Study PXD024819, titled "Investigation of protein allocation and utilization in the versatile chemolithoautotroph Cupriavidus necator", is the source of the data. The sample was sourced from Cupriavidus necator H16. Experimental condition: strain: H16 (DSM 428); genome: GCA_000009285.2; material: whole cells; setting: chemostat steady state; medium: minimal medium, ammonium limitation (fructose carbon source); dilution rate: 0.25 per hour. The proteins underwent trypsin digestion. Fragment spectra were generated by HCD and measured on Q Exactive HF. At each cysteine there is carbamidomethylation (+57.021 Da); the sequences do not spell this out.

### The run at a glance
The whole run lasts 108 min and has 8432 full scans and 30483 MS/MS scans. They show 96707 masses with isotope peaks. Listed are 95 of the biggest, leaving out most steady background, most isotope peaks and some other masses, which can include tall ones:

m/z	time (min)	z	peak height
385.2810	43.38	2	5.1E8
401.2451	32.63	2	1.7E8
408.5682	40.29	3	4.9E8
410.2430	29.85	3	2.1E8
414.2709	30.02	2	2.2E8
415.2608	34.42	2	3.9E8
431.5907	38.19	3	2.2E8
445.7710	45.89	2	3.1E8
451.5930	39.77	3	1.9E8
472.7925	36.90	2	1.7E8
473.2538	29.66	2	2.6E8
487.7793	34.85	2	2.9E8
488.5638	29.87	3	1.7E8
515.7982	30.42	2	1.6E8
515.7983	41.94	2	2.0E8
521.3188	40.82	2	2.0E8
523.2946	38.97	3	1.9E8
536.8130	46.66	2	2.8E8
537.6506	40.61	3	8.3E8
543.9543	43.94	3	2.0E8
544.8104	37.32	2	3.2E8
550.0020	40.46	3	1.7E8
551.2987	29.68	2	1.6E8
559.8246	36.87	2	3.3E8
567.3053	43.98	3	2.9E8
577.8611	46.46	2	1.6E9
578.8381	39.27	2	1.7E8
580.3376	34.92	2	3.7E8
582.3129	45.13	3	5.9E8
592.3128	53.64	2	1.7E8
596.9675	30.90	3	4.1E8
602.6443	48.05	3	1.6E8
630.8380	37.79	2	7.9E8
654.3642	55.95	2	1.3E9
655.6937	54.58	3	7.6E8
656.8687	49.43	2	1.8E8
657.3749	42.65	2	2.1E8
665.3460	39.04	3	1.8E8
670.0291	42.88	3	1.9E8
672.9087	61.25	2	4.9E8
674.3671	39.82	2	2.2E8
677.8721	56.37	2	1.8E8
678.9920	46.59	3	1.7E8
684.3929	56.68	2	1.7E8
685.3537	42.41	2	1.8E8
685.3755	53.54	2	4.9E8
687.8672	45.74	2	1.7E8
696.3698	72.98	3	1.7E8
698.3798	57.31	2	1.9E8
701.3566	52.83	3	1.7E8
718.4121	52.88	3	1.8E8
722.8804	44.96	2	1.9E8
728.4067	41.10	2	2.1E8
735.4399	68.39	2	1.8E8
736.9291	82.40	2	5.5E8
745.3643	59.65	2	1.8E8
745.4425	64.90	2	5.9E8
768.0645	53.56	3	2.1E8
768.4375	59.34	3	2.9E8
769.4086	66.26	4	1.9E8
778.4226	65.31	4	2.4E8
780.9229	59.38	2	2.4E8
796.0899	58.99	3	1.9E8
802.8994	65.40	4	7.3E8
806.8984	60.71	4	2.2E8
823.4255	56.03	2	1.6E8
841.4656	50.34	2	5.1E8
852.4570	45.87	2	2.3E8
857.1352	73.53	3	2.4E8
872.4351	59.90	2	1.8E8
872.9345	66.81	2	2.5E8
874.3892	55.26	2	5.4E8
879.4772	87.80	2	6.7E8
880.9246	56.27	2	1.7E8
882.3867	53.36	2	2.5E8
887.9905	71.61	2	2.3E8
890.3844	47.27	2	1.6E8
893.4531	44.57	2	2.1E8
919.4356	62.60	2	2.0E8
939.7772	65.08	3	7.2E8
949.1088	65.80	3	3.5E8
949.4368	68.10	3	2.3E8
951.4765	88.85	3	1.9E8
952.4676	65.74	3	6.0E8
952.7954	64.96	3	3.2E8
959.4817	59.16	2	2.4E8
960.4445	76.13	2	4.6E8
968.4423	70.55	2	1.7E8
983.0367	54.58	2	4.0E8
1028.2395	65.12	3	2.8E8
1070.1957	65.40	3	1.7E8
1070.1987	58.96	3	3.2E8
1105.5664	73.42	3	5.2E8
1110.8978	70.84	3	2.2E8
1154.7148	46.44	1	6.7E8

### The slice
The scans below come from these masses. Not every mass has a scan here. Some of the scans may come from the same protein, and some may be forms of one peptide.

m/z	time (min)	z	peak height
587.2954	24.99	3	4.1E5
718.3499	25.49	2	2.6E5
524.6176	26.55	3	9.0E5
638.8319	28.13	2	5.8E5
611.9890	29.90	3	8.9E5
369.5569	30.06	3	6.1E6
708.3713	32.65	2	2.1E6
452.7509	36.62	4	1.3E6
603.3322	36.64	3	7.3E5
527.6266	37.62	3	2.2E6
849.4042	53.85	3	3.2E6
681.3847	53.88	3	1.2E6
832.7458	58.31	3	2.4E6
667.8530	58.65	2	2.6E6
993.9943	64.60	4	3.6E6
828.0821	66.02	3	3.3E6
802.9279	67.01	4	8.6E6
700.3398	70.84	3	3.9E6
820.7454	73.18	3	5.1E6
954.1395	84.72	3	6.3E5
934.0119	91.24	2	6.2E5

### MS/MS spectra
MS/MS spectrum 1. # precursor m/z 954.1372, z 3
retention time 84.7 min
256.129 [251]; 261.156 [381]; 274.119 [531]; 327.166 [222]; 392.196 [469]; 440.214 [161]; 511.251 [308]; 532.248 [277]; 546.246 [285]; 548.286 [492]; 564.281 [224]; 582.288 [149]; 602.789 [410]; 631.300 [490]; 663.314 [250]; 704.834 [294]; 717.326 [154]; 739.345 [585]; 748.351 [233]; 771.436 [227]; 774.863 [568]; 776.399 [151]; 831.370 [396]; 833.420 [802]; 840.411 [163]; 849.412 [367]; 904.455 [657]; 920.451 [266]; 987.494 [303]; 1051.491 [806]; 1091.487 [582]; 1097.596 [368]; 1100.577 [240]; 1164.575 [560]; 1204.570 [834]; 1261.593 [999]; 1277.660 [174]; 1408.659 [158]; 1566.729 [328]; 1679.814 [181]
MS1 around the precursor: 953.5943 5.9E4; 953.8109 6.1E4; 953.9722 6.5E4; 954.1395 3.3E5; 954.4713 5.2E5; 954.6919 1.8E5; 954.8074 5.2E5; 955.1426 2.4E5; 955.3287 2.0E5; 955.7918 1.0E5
Match: unidentified

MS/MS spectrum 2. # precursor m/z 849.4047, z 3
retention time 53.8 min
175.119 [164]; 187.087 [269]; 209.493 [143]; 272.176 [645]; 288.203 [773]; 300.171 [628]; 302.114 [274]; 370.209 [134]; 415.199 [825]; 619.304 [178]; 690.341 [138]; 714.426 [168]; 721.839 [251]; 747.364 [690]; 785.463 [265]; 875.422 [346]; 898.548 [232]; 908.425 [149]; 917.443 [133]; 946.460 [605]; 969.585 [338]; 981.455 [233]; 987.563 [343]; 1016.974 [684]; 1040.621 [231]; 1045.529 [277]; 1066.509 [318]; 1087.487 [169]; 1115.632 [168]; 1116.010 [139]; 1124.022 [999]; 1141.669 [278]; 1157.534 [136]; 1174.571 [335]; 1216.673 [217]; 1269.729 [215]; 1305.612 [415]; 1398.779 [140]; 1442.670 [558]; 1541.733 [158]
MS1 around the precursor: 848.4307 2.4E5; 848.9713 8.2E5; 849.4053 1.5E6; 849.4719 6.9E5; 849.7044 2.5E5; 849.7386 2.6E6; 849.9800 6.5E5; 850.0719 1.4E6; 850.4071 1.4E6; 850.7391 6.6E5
Match: LWDVAEQYVHMEVAQGASEDLR, probability 0.99
From: DUF484 family protein (H16_A0118, Q0KFF1)
Assigned peaks: 175.119: y1+; 272.176: a2+; 288.203: y2+; 300.171: b2+; 302.114: int WD; 415.199: b3+; 619.304: y5+; 690.341: y6+; 721.839: y13++; 747.364: y7+; 875.422: y8+; 908.425: y16-NH3++; 946.460: y9+; 981.455: y17++; 1016.974: y18++; 1045.529: y10+; 1066.509: y19++; 1124.022: y20++; 1157.534: y11-NH3+; 1174.571: y11+; 1305.612: y12+; 1442.670: y13+; 1541.733: y14+

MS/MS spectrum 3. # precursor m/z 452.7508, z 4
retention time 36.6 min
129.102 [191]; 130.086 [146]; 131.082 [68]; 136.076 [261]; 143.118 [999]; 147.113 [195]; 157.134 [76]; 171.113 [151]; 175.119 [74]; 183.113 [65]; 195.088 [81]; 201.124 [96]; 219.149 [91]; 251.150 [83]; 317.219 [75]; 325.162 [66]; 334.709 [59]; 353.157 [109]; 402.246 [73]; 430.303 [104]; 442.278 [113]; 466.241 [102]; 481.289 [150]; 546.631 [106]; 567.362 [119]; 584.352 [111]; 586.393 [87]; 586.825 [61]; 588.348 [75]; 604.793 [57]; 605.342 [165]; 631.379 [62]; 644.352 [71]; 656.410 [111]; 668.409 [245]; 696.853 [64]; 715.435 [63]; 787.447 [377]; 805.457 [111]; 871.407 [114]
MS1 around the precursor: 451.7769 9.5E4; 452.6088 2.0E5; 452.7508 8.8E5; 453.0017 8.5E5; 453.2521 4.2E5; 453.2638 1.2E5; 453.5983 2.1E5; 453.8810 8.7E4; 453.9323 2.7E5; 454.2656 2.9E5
Match: GISAGHLFGSNVTHLAVK, probability 0.90
From: CysB family HTH-type transcriptional regulator (E6A55_15300, A0AAE6DH77)
Assigned peaks: 129.102: y1-H2O+; 130.086: y1-NH3+; 143.118: a2+; 147.113: y1+; 171.113: b2+; 183.113: int IS-H2O; 195.088: int GH; 201.124: int IS; 251.150: int HL; 317.219: y3+; 334.709: y6++; 353.157: int SAGH; 430.303: y4+; 546.631: y16+++; 567.362: y5+; 586.825: y11++; 668.409: y6+

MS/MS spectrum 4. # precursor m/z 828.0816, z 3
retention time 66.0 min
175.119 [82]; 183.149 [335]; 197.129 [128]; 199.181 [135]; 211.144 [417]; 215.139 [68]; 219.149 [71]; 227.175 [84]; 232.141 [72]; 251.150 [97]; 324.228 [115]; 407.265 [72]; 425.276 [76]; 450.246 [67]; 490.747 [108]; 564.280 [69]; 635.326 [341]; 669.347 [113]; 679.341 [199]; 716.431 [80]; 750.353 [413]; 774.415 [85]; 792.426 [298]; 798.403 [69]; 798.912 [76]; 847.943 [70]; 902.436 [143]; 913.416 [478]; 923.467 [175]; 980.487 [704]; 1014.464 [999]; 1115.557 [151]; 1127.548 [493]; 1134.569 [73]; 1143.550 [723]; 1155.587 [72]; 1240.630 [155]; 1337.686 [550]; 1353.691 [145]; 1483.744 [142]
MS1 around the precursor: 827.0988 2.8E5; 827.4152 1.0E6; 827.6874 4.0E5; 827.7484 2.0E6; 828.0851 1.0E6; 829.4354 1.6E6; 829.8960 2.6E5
Match: HLALEDLMGYPLITYDANFAGR selected as M+2, probability 0.99
From: CysB family HTH-type transcriptional regulator (E6A55_15300, A0AAE6DH77)
Assigned peaks: 175.119: y1+; 183.149: int PL-CO; 197.129: int IT-H2O; 199.181: int LI-CO; 211.144: int PL; 215.139: int IT; 227.175: int LI; 232.141: y2+; 251.150: b2+; 324.228: int PLI; 425.276: int PLIT; 450.246: y4+; 490.747: b9++; 635.326: y6+; 669.347: y12++; 679.341: b6+; 750.353: y7+; 774.415: b7-H2O+; 792.426: b7+; 913.416: y8+; 923.467: b8+; 980.487: b9+; 1014.464: y9+; 1115.557: y20++; 1127.548: y10+; 1143.550: b10+; 1240.630: y11+; 1337.686: y12+; 1353.691: b12+

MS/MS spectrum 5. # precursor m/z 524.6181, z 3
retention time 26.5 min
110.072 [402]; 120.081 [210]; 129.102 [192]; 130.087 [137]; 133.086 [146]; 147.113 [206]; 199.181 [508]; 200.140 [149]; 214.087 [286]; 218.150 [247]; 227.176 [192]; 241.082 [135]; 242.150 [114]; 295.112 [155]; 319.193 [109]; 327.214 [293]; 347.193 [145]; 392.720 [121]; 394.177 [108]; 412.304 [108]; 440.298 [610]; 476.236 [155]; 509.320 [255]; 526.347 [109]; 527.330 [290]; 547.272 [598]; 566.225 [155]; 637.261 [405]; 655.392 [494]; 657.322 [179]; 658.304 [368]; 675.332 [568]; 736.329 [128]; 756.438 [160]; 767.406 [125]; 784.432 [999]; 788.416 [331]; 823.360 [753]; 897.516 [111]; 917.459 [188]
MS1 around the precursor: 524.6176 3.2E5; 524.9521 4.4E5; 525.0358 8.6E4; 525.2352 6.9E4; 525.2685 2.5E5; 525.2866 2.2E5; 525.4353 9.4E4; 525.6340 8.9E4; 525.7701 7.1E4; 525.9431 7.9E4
Match: RAVLSQELQAEEAK, probability 0.99
From: DUF4124 domain-containing protein (H16_A2334, Q0K991)
Assigned peaks: 129.102: y1-H2O+; 130.087: y1-NH3+; 147.113: y1+; 200.140: y2-H2O+; 218.150: y2+; 242.150: int LQ; 319.193: b6-H2O++; 327.214: b3+; 347.193: y3+; 392.720: b7++; 412.304: a4+; 440.298: b4+; 476.236: y4+; 509.320: b5-H2O+; 527.330: b5+; 547.272: y5+; 655.392: b6+; 657.322: y6-H2O+; 658.304: y6-NH3+; 675.332: y6+; 756.438: a7+; 767.406: b7-NH3+; 784.432: b7+; 788.416: y7+; 897.516: b8+; 917.459: y8+

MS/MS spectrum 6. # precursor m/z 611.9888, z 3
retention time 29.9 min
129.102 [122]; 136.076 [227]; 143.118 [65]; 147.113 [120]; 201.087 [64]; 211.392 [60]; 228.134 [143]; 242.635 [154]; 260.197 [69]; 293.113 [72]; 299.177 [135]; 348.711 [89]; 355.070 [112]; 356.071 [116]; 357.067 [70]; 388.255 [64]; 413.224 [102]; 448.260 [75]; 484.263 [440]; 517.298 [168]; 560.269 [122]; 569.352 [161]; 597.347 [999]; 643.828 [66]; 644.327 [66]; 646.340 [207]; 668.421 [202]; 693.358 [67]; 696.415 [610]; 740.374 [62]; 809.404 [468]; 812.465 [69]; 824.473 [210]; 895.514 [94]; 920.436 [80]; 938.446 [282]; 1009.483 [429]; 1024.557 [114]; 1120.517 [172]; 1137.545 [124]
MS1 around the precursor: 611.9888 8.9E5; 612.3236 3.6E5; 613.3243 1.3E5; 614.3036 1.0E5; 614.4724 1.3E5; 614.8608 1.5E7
Match: RQQALVQAEYEEQLK selected as M+1, probability 0.99
From: RNB domain-containing ribonuclease (H16_A3163, Q0K6Y3)
Assigned peaks: 129.102: y1-H2O+; 136.076: immonium Y; 147.113: y1+; 201.087: int AE; 228.134: int VQ; 242.635: b4++; 260.197: y2+; 293.113: int EY; 299.177: b5++; 348.711: b6++; 388.255: y3+; 413.224: b3+; 448.260: b8++; 484.263: b4+; 517.298: y4+; 560.269: y9-H2O++; 569.352: a5+; 597.347: b5+; 646.340: y5+; 668.421: a6+; 696.415: b6+; 809.404: y6+; 824.473: b7+; 895.514: b8+; 920.436: y7-H2O+; 938.446: y7+; 1009.483: y8+; 1024.557: b9+; 1120.517: y9-NH3+; 1137.545: y9+

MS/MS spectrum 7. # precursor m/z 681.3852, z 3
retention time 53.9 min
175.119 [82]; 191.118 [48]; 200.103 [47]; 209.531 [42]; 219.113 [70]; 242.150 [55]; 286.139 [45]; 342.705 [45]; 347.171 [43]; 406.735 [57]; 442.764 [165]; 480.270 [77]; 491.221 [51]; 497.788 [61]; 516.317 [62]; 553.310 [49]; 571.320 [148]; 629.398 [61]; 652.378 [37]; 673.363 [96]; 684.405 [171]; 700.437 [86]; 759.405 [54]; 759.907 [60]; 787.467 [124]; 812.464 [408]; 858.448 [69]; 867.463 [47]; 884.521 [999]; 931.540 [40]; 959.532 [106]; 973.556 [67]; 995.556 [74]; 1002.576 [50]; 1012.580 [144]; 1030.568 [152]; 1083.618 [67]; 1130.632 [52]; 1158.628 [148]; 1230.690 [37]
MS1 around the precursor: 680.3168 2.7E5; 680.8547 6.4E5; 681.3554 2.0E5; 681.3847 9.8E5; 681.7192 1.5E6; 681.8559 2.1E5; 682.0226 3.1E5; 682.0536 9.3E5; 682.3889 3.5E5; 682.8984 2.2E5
Match: SRDVLLQFAQPSAIELVR, probability 0.99
From: RNB domain-containing ribonuclease (H16_A3163, Q0K6Y3)
Assigned peaks: 175.119: y1+; 191.118: int FA-CO; 200.103: int AQ; 219.113: int FA; 242.150: int LQ; 342.705: b6++; 347.171: int QFA; 406.735: b7++; 442.764: y8++; 480.270: b8++; 497.788: y9-H2O++; 516.317: y4+; 553.310: b5-H2O+; 571.320: b5+; 629.398: y5+; 652.378: y17+++; 684.405: b6+; 700.437: y6+; 787.467: y7+; 812.464: b7+; 884.521: y8+; 931.540: a8+; 959.532: b8+; 995.556: y9-NH3+; 1002.576: a9+; 1012.580: y9+; 1030.568: b9+; 1083.618: y10+; 1130.632: a10+; 1158.628: b10+; 1230.690: y11+

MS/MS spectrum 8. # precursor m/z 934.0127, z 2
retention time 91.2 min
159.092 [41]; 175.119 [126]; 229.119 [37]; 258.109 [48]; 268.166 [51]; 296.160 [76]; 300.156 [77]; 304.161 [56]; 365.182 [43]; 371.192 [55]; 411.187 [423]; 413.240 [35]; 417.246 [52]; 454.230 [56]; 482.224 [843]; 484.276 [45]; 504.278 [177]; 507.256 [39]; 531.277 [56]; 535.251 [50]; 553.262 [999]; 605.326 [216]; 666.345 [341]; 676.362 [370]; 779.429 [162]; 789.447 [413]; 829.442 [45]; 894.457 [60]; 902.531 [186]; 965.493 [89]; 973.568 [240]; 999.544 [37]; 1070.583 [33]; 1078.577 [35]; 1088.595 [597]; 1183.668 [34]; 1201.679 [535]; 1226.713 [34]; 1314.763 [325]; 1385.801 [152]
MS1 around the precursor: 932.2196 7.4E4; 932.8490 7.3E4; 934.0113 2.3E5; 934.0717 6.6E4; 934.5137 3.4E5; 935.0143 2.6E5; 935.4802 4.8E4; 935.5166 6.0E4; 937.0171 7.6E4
Match: [-17.0265]-QAIDAALLDAILATSLER, probability 0.99
From: BLUF domain-containing protein (H16_B1968, Q0JZS4)
Assigned peaks: 175.119: y1+; 229.119: int ID; 258.109: int DAA; 268.166: a3+; 296.160: b3+; 300.156: int AID; 304.161: y2+; 371.192: int AIDA; 411.187: b4+; 413.240: int ALLD; 417.246: y3+; 454.230: a5+; 482.224: b5+; 504.278: y4+; 535.251: b6-H2O+; 553.262: b6+; 605.326: y5+; 666.345: b7+; 676.362: y6+; 779.429: b8+; 789.447: y7+; 894.457: b9+; 902.531: y8+; 965.493: b10+; 973.568: y9+; 1070.583: y10-H2O+; 1078.577: b11+; 1088.595: y10+; 1183.668: y11-H2O+; 1201.679: y11+; 1314.763: y12+; 1385.801: y13+

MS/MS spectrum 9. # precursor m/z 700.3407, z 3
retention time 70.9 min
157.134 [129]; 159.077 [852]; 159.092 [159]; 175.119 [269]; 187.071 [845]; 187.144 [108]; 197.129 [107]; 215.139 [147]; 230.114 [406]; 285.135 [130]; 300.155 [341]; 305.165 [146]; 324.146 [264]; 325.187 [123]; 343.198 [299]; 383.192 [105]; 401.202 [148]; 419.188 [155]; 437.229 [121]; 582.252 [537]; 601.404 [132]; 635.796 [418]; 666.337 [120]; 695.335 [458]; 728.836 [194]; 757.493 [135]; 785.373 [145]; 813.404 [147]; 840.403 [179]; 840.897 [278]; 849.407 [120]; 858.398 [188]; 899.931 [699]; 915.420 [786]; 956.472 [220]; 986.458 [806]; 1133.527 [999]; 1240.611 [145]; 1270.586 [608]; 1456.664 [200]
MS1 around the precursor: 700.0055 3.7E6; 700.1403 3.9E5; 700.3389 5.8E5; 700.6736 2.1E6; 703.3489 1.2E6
Match: DALTQLWHFAGYLYDER selected as M+1, probability 0.99
From: RNB domain-containing ribonuclease (H16_A3163, Q0K6Y3)
Assigned peaks: 159.077: a2+; 159.092: immonium W; 175.119: y1+; 187.071: b2+; 187.144: int LT-CO; 197.129: int LT-H2O; 215.139: int LT; 230.114: int TQ; 285.135: int HF; 300.155: b3+; 324.146: int WH; 325.187: int LTQ-H2O; 343.198: int LTQ; 383.192: b4-H2O+; 401.202: b4+; 419.188: y3+; 437.229: int LWH; 582.252: y4+; 635.796: y10++; 695.335: y5+; 728.836: y11++; 785.373: y12++; 840.897: y13-NH3++; 849.407: y13++; 858.398: y6+; 899.931: y14++; 915.420: y7+; 956.472: y15++; 986.458: y8+; 1133.527: y9+; 1240.611: b11+; 1270.586: y10+; 1456.664: y11+

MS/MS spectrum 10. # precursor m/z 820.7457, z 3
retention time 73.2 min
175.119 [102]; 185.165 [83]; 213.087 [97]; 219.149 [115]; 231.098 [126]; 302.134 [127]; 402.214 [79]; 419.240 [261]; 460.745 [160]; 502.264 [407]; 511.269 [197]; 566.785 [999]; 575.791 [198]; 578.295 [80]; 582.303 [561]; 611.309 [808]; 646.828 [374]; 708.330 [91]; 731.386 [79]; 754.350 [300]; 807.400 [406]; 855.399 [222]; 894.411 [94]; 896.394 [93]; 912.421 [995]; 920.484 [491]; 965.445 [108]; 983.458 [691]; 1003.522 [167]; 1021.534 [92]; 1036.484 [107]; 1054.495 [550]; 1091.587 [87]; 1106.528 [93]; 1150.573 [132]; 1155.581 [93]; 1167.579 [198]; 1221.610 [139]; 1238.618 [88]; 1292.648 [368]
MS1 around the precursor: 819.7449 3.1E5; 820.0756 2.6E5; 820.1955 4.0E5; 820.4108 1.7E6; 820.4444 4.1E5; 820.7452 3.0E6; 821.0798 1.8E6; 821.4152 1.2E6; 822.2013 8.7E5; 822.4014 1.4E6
Match: HNLLDDVITEAALAAGTGDYPFR selected as M+1, probability 0.99
From: RNB domain-containing ribonuclease (H16_A3163, Q0K6Y3)
Assigned peaks: 175.119: y1+; 213.087: int TE-H2O; 231.098: int TE; 302.134: int TEA; 402.214: y3-NH3+; 419.240: y3+; 460.745: b8++; 502.264: b9-H2O++; 511.269: b9++; 566.785: b10-H2O++; 575.791: b10++; 582.303: y4+; 611.309: b11++; 646.828: b12++; 708.330: b6+; 754.350: y6+; 807.400: b7+; 855.399: y7+; 894.411: y8-H2O+; 912.421: y8+; 920.484: b8+; 965.445: y9-H2O+; 983.458: y9+; 1003.522: b9-H2O+; 1021.534: b9+; 1036.484: y10-H2O+; 1054.495: y10+; 1150.573: b10+; 1167.579: y11+; 1221.610: b11+; 1238.618: y12+; 1292.648: b12+

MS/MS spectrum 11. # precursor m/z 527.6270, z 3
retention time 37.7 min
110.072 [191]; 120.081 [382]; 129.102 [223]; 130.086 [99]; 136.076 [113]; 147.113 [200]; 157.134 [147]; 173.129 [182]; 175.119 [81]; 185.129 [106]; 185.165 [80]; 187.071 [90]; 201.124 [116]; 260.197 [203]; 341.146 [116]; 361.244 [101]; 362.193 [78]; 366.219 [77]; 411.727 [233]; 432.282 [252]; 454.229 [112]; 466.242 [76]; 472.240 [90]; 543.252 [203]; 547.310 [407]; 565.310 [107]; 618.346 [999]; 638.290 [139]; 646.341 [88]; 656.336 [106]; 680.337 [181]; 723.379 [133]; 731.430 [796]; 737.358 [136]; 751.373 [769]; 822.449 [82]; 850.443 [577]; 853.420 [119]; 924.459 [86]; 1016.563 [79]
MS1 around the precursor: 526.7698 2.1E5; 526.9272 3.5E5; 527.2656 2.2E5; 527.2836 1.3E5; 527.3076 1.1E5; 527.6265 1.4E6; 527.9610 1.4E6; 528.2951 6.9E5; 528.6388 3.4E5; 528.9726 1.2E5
Match: LSQHVDAVLADATLK, probability 0.99
From: Probable extra-cytoplasmic solute receptor (H16_A1396, Q0KBT9)
Assigned peaks: 110.072: immonium H; 129.102: y1-H2O+; 130.086: y1-NH3+; 147.113: y1+; 157.134: int LA-CO; 173.129: a2+; 185.129: int LA; 187.071: int DA; 201.124: b2+; 260.197: y2+; 361.244: y3+; 366.219: y7++; 432.282: y4+; 466.242: b4+; 547.310: y5+; 565.310: b5+; 618.346: y6+; 680.337: b6+; 723.379: a7+; 731.430: y7+; 751.373: b7+; 822.449: a8+; 850.443: b8+; 1016.563: y10+

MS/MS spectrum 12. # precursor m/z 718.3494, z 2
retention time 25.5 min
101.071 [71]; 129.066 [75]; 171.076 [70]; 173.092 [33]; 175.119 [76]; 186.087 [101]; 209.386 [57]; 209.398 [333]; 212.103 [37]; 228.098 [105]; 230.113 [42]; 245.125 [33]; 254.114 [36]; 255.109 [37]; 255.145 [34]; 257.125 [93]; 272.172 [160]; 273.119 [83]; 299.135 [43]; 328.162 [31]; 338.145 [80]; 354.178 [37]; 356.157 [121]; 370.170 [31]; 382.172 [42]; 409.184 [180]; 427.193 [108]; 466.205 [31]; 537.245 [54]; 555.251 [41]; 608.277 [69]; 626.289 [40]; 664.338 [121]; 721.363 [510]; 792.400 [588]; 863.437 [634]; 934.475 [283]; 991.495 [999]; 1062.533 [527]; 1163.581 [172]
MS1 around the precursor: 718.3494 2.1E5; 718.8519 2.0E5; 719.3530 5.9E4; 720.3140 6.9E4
Match: GAGSTAGAAAGGTSFPR, probability 0.99
From: DUF4124 domain-containing protein (H16_A2334, Q0K991)
Assigned peaks: 101.071: a2+; 129.066: b2+; 173.092: int TA; 175.119: y1+; 186.087: b3+; 212.103: int TAG-H2O; 230.113: int TAG; 245.125: a4+; 255.109: b4-H2O+; 255.145: y2-NH3+; 257.125: int AAGG; 272.172: y2+; 273.119: b4+; 356.157: b5-H2O+; 427.193: b6-H2O+; 555.251: b8-H2O+; 626.289: b9-H2O+; 664.338: y6+; 721.363: y7+; 792.400: y8+; 863.437: y9+; 934.475: y10+; 991.495: y11+; 1062.533: y12+; 1163.581: y13+

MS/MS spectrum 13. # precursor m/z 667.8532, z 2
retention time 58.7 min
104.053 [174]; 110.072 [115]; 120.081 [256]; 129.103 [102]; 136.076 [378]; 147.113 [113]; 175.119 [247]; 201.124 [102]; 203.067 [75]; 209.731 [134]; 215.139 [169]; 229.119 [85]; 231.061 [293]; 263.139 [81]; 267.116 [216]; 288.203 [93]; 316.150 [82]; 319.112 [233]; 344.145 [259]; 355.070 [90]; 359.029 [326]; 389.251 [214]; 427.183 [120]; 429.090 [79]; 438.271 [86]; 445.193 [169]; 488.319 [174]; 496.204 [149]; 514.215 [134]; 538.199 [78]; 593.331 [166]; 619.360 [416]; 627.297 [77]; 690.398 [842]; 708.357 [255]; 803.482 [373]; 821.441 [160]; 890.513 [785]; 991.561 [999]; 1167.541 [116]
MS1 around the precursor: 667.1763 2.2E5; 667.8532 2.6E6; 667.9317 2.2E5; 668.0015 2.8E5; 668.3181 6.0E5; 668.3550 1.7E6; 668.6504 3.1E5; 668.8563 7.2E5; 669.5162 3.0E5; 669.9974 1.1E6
Match: DDITSLAMVTLR, probability 0.99
From: DUF484 family protein (H16_A0118, Q0KFF1)
Assigned peaks: 104.053: immonium M; 175.119: y1+; 201.124: int SL; 203.067: a2+; 215.139: int IT; 229.119: int DI; 231.061: b2+; 288.203: y2+; 316.150: a3+; 344.145: b3+; 389.251: y3+; 427.183: b4-H2O+; 445.193: b4+; 488.319: y4+; 514.215: b5-H2O+; 619.360: y5+; 627.297: b6-H2O+; 690.398: y6+; 803.482: y7+; 890.513: y8+; 991.561: y9+

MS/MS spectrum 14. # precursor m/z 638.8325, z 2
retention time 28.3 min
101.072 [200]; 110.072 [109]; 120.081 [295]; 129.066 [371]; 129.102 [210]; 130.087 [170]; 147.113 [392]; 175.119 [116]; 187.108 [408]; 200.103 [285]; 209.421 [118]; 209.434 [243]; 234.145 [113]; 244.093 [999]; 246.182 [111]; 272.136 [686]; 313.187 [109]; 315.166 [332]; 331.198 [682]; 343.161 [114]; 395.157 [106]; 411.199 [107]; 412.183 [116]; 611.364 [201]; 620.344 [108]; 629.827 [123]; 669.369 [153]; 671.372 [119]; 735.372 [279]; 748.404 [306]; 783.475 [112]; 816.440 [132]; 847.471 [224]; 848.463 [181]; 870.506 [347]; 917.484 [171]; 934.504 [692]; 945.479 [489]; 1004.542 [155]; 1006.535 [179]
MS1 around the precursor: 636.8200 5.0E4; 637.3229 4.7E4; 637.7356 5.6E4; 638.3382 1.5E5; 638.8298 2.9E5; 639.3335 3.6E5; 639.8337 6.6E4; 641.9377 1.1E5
Match: AGAAGTIGVDM[+15.9949]VAK, probability 0.90
From: Probable extra-cytoplasmic solute receptor (H16_A1396, Q0KBT9)
Assigned peaks: 101.072: a2+; 129.066: b2+; 129.102: y1-H2O+; 130.087: y1-NH3+; 147.113: y1+; 200.103: b3+; 411.199: b6-H2O+; 629.827: precursor-H2O++; 671.372: y7-CH4SO+; 735.372: y7+; 848.463: y8+

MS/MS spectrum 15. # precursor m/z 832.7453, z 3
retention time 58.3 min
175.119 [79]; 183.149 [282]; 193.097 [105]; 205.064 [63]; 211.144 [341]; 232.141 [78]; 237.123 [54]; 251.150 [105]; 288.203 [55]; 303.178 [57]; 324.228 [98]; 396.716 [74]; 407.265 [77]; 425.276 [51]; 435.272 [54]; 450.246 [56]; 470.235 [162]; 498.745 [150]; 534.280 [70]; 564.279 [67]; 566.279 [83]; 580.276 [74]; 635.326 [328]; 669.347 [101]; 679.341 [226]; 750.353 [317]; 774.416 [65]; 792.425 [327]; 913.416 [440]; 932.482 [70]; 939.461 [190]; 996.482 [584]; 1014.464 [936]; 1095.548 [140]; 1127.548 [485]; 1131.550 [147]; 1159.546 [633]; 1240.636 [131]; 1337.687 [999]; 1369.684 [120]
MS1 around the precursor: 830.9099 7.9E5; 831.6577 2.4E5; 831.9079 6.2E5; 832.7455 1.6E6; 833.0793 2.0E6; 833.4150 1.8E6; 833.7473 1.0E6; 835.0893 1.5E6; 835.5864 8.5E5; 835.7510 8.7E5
Match: HLALEDLM[+15.9949]GYPLITYDANFAGR, probability 0.99
From: CysB family HTH-type transcriptional regulator (E6A55_15300, A0AAE6DH77)
Assigned peaks: 175.119: y1+; 183.149: int PL-CO; 205.064: int M[+15.9949]G; 211.144: int PL; 232.141: y2+; 251.150: b2+; 303.178: y3+; 324.228: int PLI; 396.716: b7++; 425.276: int PLIT; 435.272: b4+; 450.246: y4+; 470.235: b8++; 498.745: b9++; 580.276: b10++; 635.326: y6+; 669.347: y12++; 679.341: b6+; 750.353: y7+; 774.416: b7-H2O+; 792.425: b7+; 913.416: y8+; 932.482: b9-CH4SO+; 939.461: b8+; 996.482: b9+; 1014.464: y9+; 1095.548: b10-CH4SO+; 1127.548: y10+; 1131.550: a10+; 1159.546: b10+; 1240.636: y11+; 1337.687: y12+; 1369.684: b12+

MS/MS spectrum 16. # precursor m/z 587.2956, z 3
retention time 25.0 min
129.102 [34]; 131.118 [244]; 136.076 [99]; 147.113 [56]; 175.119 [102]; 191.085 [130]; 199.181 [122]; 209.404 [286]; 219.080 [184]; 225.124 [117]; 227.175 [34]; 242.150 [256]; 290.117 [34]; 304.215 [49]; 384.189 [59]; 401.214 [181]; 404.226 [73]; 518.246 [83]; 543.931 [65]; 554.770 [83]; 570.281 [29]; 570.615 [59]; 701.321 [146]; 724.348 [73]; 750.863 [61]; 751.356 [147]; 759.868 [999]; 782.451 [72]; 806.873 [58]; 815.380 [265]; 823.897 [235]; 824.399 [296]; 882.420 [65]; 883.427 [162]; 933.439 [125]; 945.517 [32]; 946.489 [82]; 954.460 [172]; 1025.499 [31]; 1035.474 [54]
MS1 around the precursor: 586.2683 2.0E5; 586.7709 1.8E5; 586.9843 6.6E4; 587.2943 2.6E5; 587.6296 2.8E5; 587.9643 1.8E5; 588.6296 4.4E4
Match: LQALRAEYNN[+0.9840]GQPER, probability 0.90
From: DUF4124 domain-containing protein (H16_A2334, Q0K991)
Assigned peaks: 136.076: immonium Y; 175.119: y1+; 225.124: b2-NH3+; 242.150: b2+; 384.189: y3-NH3+; 401.214: y3+; 701.321: y6+; 724.348: y12++; 750.863: y13-H2O++; 751.356: y13-NH3++; 759.868: y13++; 782.451: b7+; 823.897: y14++; 824.399: y14++ iso1; 945.517: b8+

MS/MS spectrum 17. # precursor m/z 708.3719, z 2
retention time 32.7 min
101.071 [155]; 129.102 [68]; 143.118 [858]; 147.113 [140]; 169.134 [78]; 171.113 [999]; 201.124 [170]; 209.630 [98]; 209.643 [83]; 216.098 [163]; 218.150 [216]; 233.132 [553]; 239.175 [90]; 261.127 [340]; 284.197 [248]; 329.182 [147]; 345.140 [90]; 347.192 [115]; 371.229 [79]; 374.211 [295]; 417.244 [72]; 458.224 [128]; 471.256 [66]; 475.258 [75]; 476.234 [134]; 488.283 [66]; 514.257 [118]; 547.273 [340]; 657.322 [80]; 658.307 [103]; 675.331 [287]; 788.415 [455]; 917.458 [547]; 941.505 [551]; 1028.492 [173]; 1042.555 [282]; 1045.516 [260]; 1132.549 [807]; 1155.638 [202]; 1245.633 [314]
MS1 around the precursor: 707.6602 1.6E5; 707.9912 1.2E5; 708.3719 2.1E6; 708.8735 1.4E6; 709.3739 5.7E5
Against scan 5, this peptide measures about 156.10 Da lighter. Recurring here: that scan's y1+, y2+, y3+, y4+, y5+, y6+, y7+ and y8+. Shifted by that mass: that scan's b3+ to 171.113 (b2+ here), b4+ to 284.197 (b3+ here), b5+ to 371.229 (b4+ here).
Match: AVLSQELQAEEAK, probability 0.99
From: DUF4124 domain-containing protein (H16_A2334, Q0K991)
Assigned peaks: 101.071: immonium Q; 129.102: y1-H2O+; 143.118: a2+; 147.113: y1+; 171.113: b2+; 201.124: y2-NH3+; 216.098: int SQ; 218.150: y2+; 284.197: b3+; 329.182: y3-H2O+; 345.140: int SQE; 347.192: y3+; 371.229: b4+; 458.224: y4-H2O+; 476.234: y4+; 514.257: y9-H2O++; 547.273: y5+; 657.322: y6-H2O+; 658.307: y6-NH3+; 675.331: y6+; 788.415: y7+; 917.458: y8+; 1028.492: y9-NH3+; 1045.516: y9+; 1132.549: y10+; 1245.633: y11+
Probable co-eluting peptide: M[+15.9949]ILTPEQVAAAQK/2 at m/z 708.38, with 261.127: b2+; 374.211: b3+; 417.244: y4+; 475.258: b4+; 488.283: y5+; 941.505: y9+; 1042.555: y10+; 1155.638: y11+

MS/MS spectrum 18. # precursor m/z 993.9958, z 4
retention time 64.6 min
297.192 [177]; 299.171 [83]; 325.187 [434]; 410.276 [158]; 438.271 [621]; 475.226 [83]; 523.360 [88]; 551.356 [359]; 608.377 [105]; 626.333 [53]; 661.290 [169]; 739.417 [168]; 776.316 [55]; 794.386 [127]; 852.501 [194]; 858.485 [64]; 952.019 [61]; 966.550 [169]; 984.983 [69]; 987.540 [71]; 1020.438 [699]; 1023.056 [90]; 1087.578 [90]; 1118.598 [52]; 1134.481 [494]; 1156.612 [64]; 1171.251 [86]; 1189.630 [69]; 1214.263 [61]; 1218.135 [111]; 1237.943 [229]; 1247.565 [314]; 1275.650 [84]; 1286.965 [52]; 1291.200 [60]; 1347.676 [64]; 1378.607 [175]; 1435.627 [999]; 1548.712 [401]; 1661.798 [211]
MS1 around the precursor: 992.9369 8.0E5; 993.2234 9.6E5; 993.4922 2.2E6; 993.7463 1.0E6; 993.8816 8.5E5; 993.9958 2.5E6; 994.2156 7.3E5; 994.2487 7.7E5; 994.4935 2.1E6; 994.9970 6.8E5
Match: IFAEGLRAPYCGSN[+0.9840]GGFEAAGLLERDDITSLAMVTLR selected as M+1, probability 0.90
From: DUF484 family protein (H16_A0118, Q0KFF1)
Assigned peaks: 858.485: b8+; 952.019: y17++; 987.540: y18++; 1023.056: y19++; 1087.578: y20++; 1118.598: b10+; 1171.251: y33+++; 1189.630: y22++; 1214.263: y34+++; 1218.135: y23++; 1237.943: y35+++; 1275.650: y24++; 1286.965: y36+++; 1347.676: y26++

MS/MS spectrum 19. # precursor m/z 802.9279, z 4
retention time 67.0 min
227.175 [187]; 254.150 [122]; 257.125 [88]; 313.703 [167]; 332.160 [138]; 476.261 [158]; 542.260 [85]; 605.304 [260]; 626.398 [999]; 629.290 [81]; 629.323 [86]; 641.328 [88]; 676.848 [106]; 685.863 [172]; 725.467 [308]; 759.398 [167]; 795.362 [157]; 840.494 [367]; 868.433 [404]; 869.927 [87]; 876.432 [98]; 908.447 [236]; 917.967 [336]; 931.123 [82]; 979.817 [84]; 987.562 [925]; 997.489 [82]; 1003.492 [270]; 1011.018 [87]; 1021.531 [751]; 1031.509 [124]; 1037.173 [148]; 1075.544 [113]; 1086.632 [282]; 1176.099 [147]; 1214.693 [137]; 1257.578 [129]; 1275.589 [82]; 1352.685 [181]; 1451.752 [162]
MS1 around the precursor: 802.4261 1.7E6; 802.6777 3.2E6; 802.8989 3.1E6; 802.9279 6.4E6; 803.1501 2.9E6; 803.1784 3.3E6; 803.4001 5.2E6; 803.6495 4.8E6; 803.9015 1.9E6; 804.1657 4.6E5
Match: LLAEADSHALPYAVQDGLQQVFDVPAVALR selected as M+2, probability 0.90
From: DUF484 family protein (H16_A0118, Q0KFF1)
Assigned peaks: 227.175: b2+; 257.125: int QQ; 313.703: y6++; 332.160: int PYA; 626.398: y6+; 641.328: b12++; 676.848: b13++; 725.467: y7+; 840.494: y8+; 876.432: b17++; 908.447: b9+; 987.562: y9+; 1021.531: b10+; 1086.632: y10+; 1214.693: y11+; 1352.685: b13+; 1451.752: b14+

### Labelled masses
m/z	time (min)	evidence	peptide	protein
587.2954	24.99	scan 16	LQALRAEYNN[+0.9840]GQPER	DUF4124 domain-containing protein (Q0K991)
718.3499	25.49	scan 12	GAGSTAGAAAGGTSFPR	DUF4124 domain-containing protein (Q0K991)
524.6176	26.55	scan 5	RAVLSQELQAEEAK	DUF4124 domain-containing protein (Q0K991)
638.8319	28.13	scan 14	AGAAGTIGVDM[+15.9949]VAK	Probable extra-cytoplasmic solute receptor (Q0KBT9)
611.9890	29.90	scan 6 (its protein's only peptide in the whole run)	RQQALVQAEYEEQLK selected as M+1	RNB domain-containing ribonuclease (Q0K6Y3) (rests on one peptide)
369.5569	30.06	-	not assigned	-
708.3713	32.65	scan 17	AVLSQELQAEEAK	DUF4124 domain-containing protein (Q0K991)
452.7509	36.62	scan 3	GISAGHLFGSNVTHLAVK	CysB family HTH-type transcriptional regulator (A0AAE6DH77)
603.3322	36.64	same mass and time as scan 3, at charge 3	GISAGHLFGSNVTHLAVK	CysB family HTH-type transcriptional regulator (A0AAE6DH77)
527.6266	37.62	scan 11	LSQHVDAVLADATLK	Probable extra-cytoplasmic solute receptor (Q0KBT9)
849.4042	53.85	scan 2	LWDVAEQYVHMEVAQGASEDLR	DUF484 family protein (Q0KFF1)
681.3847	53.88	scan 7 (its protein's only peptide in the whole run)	SRDVLLQFAQPSAIELVR	RNB domain-containing ribonuclease (Q0K6Y3) (rests on one peptide)
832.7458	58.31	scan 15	HLALEDLM[+15.9949]GYPLITYDANFAGR	CysB family HTH-type transcriptional regulator (A0AAE6DH77)
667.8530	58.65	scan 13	DDITSLAMVTLR	DUF484 family protein (Q0KFF1)
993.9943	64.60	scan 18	IFAEGLRAPYCGSN[+0.9840]GGFEAAGLLERDDITSLAMVTLR selected as M+1	DUF484 family protein (Q0KFF1)
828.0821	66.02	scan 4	HLALEDLMGYPLITYDANFAGR selected as M+2	CysB family HTH-type transcriptional regulator (A0AAE6DH77)
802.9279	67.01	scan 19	LLAEADSHALPYAVQDGLQQVFDVPAVALR selected as M+2	DUF484 family protein (Q0KFF1)
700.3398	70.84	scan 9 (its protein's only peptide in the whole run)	DALTQLWHFAGYLYDER selected as M+1	RNB domain-containing ribonuclease (Q0K6Y3) (rests on one peptide)
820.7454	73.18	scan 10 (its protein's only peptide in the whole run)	HNLLDDVITEAALAAGTGDYPFR selected as M+1	RNB domain-containing ribonuclease (Q0K6Y3) (rests on one peptide)
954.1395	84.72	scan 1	not assigned	-
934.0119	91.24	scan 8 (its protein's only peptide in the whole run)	[-17.0265]-QAIDAALLDAILATSLER	BLUF domain-containing protein (Q0JZS4) (rests on one peptide)

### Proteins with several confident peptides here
- Scans 2, 13, 18 and 19: 4 peptides of DUF484 family protein (H16_A0118, Q0KFF1). These scans cover residues 83-171 of its 228 residues.
- Scans 3, 4 and 15: 2 peptides of CysB family HTH-type transcriptional regulator (E6A55_15300, A0AAE6DH77). These scans cover residues 183-204 and 258-275 of its 313 residues.
- Scans 5, 12, 16 and 17: 4 peptides of DUF4124 domain-containing protein (H16_A2334, Q0K991). These scans cover residues 93-109 and 123-151 of its 191 residues.
- Scans 6, 7, 9 and 10: 4 peptides of RNB domain-containing ribonuclease (H16_A3163, Q0K6Y3). These scans cover residues 38-55, 138-152 and 358-397 of its 700 residues.
- Scans 11 and 14: 2 peptides of Probable extra-cytoplasmic solute receptor (H16_A1396, Q0KBT9). These scans cover residues 94-107 and 293-307 of its 348 residues.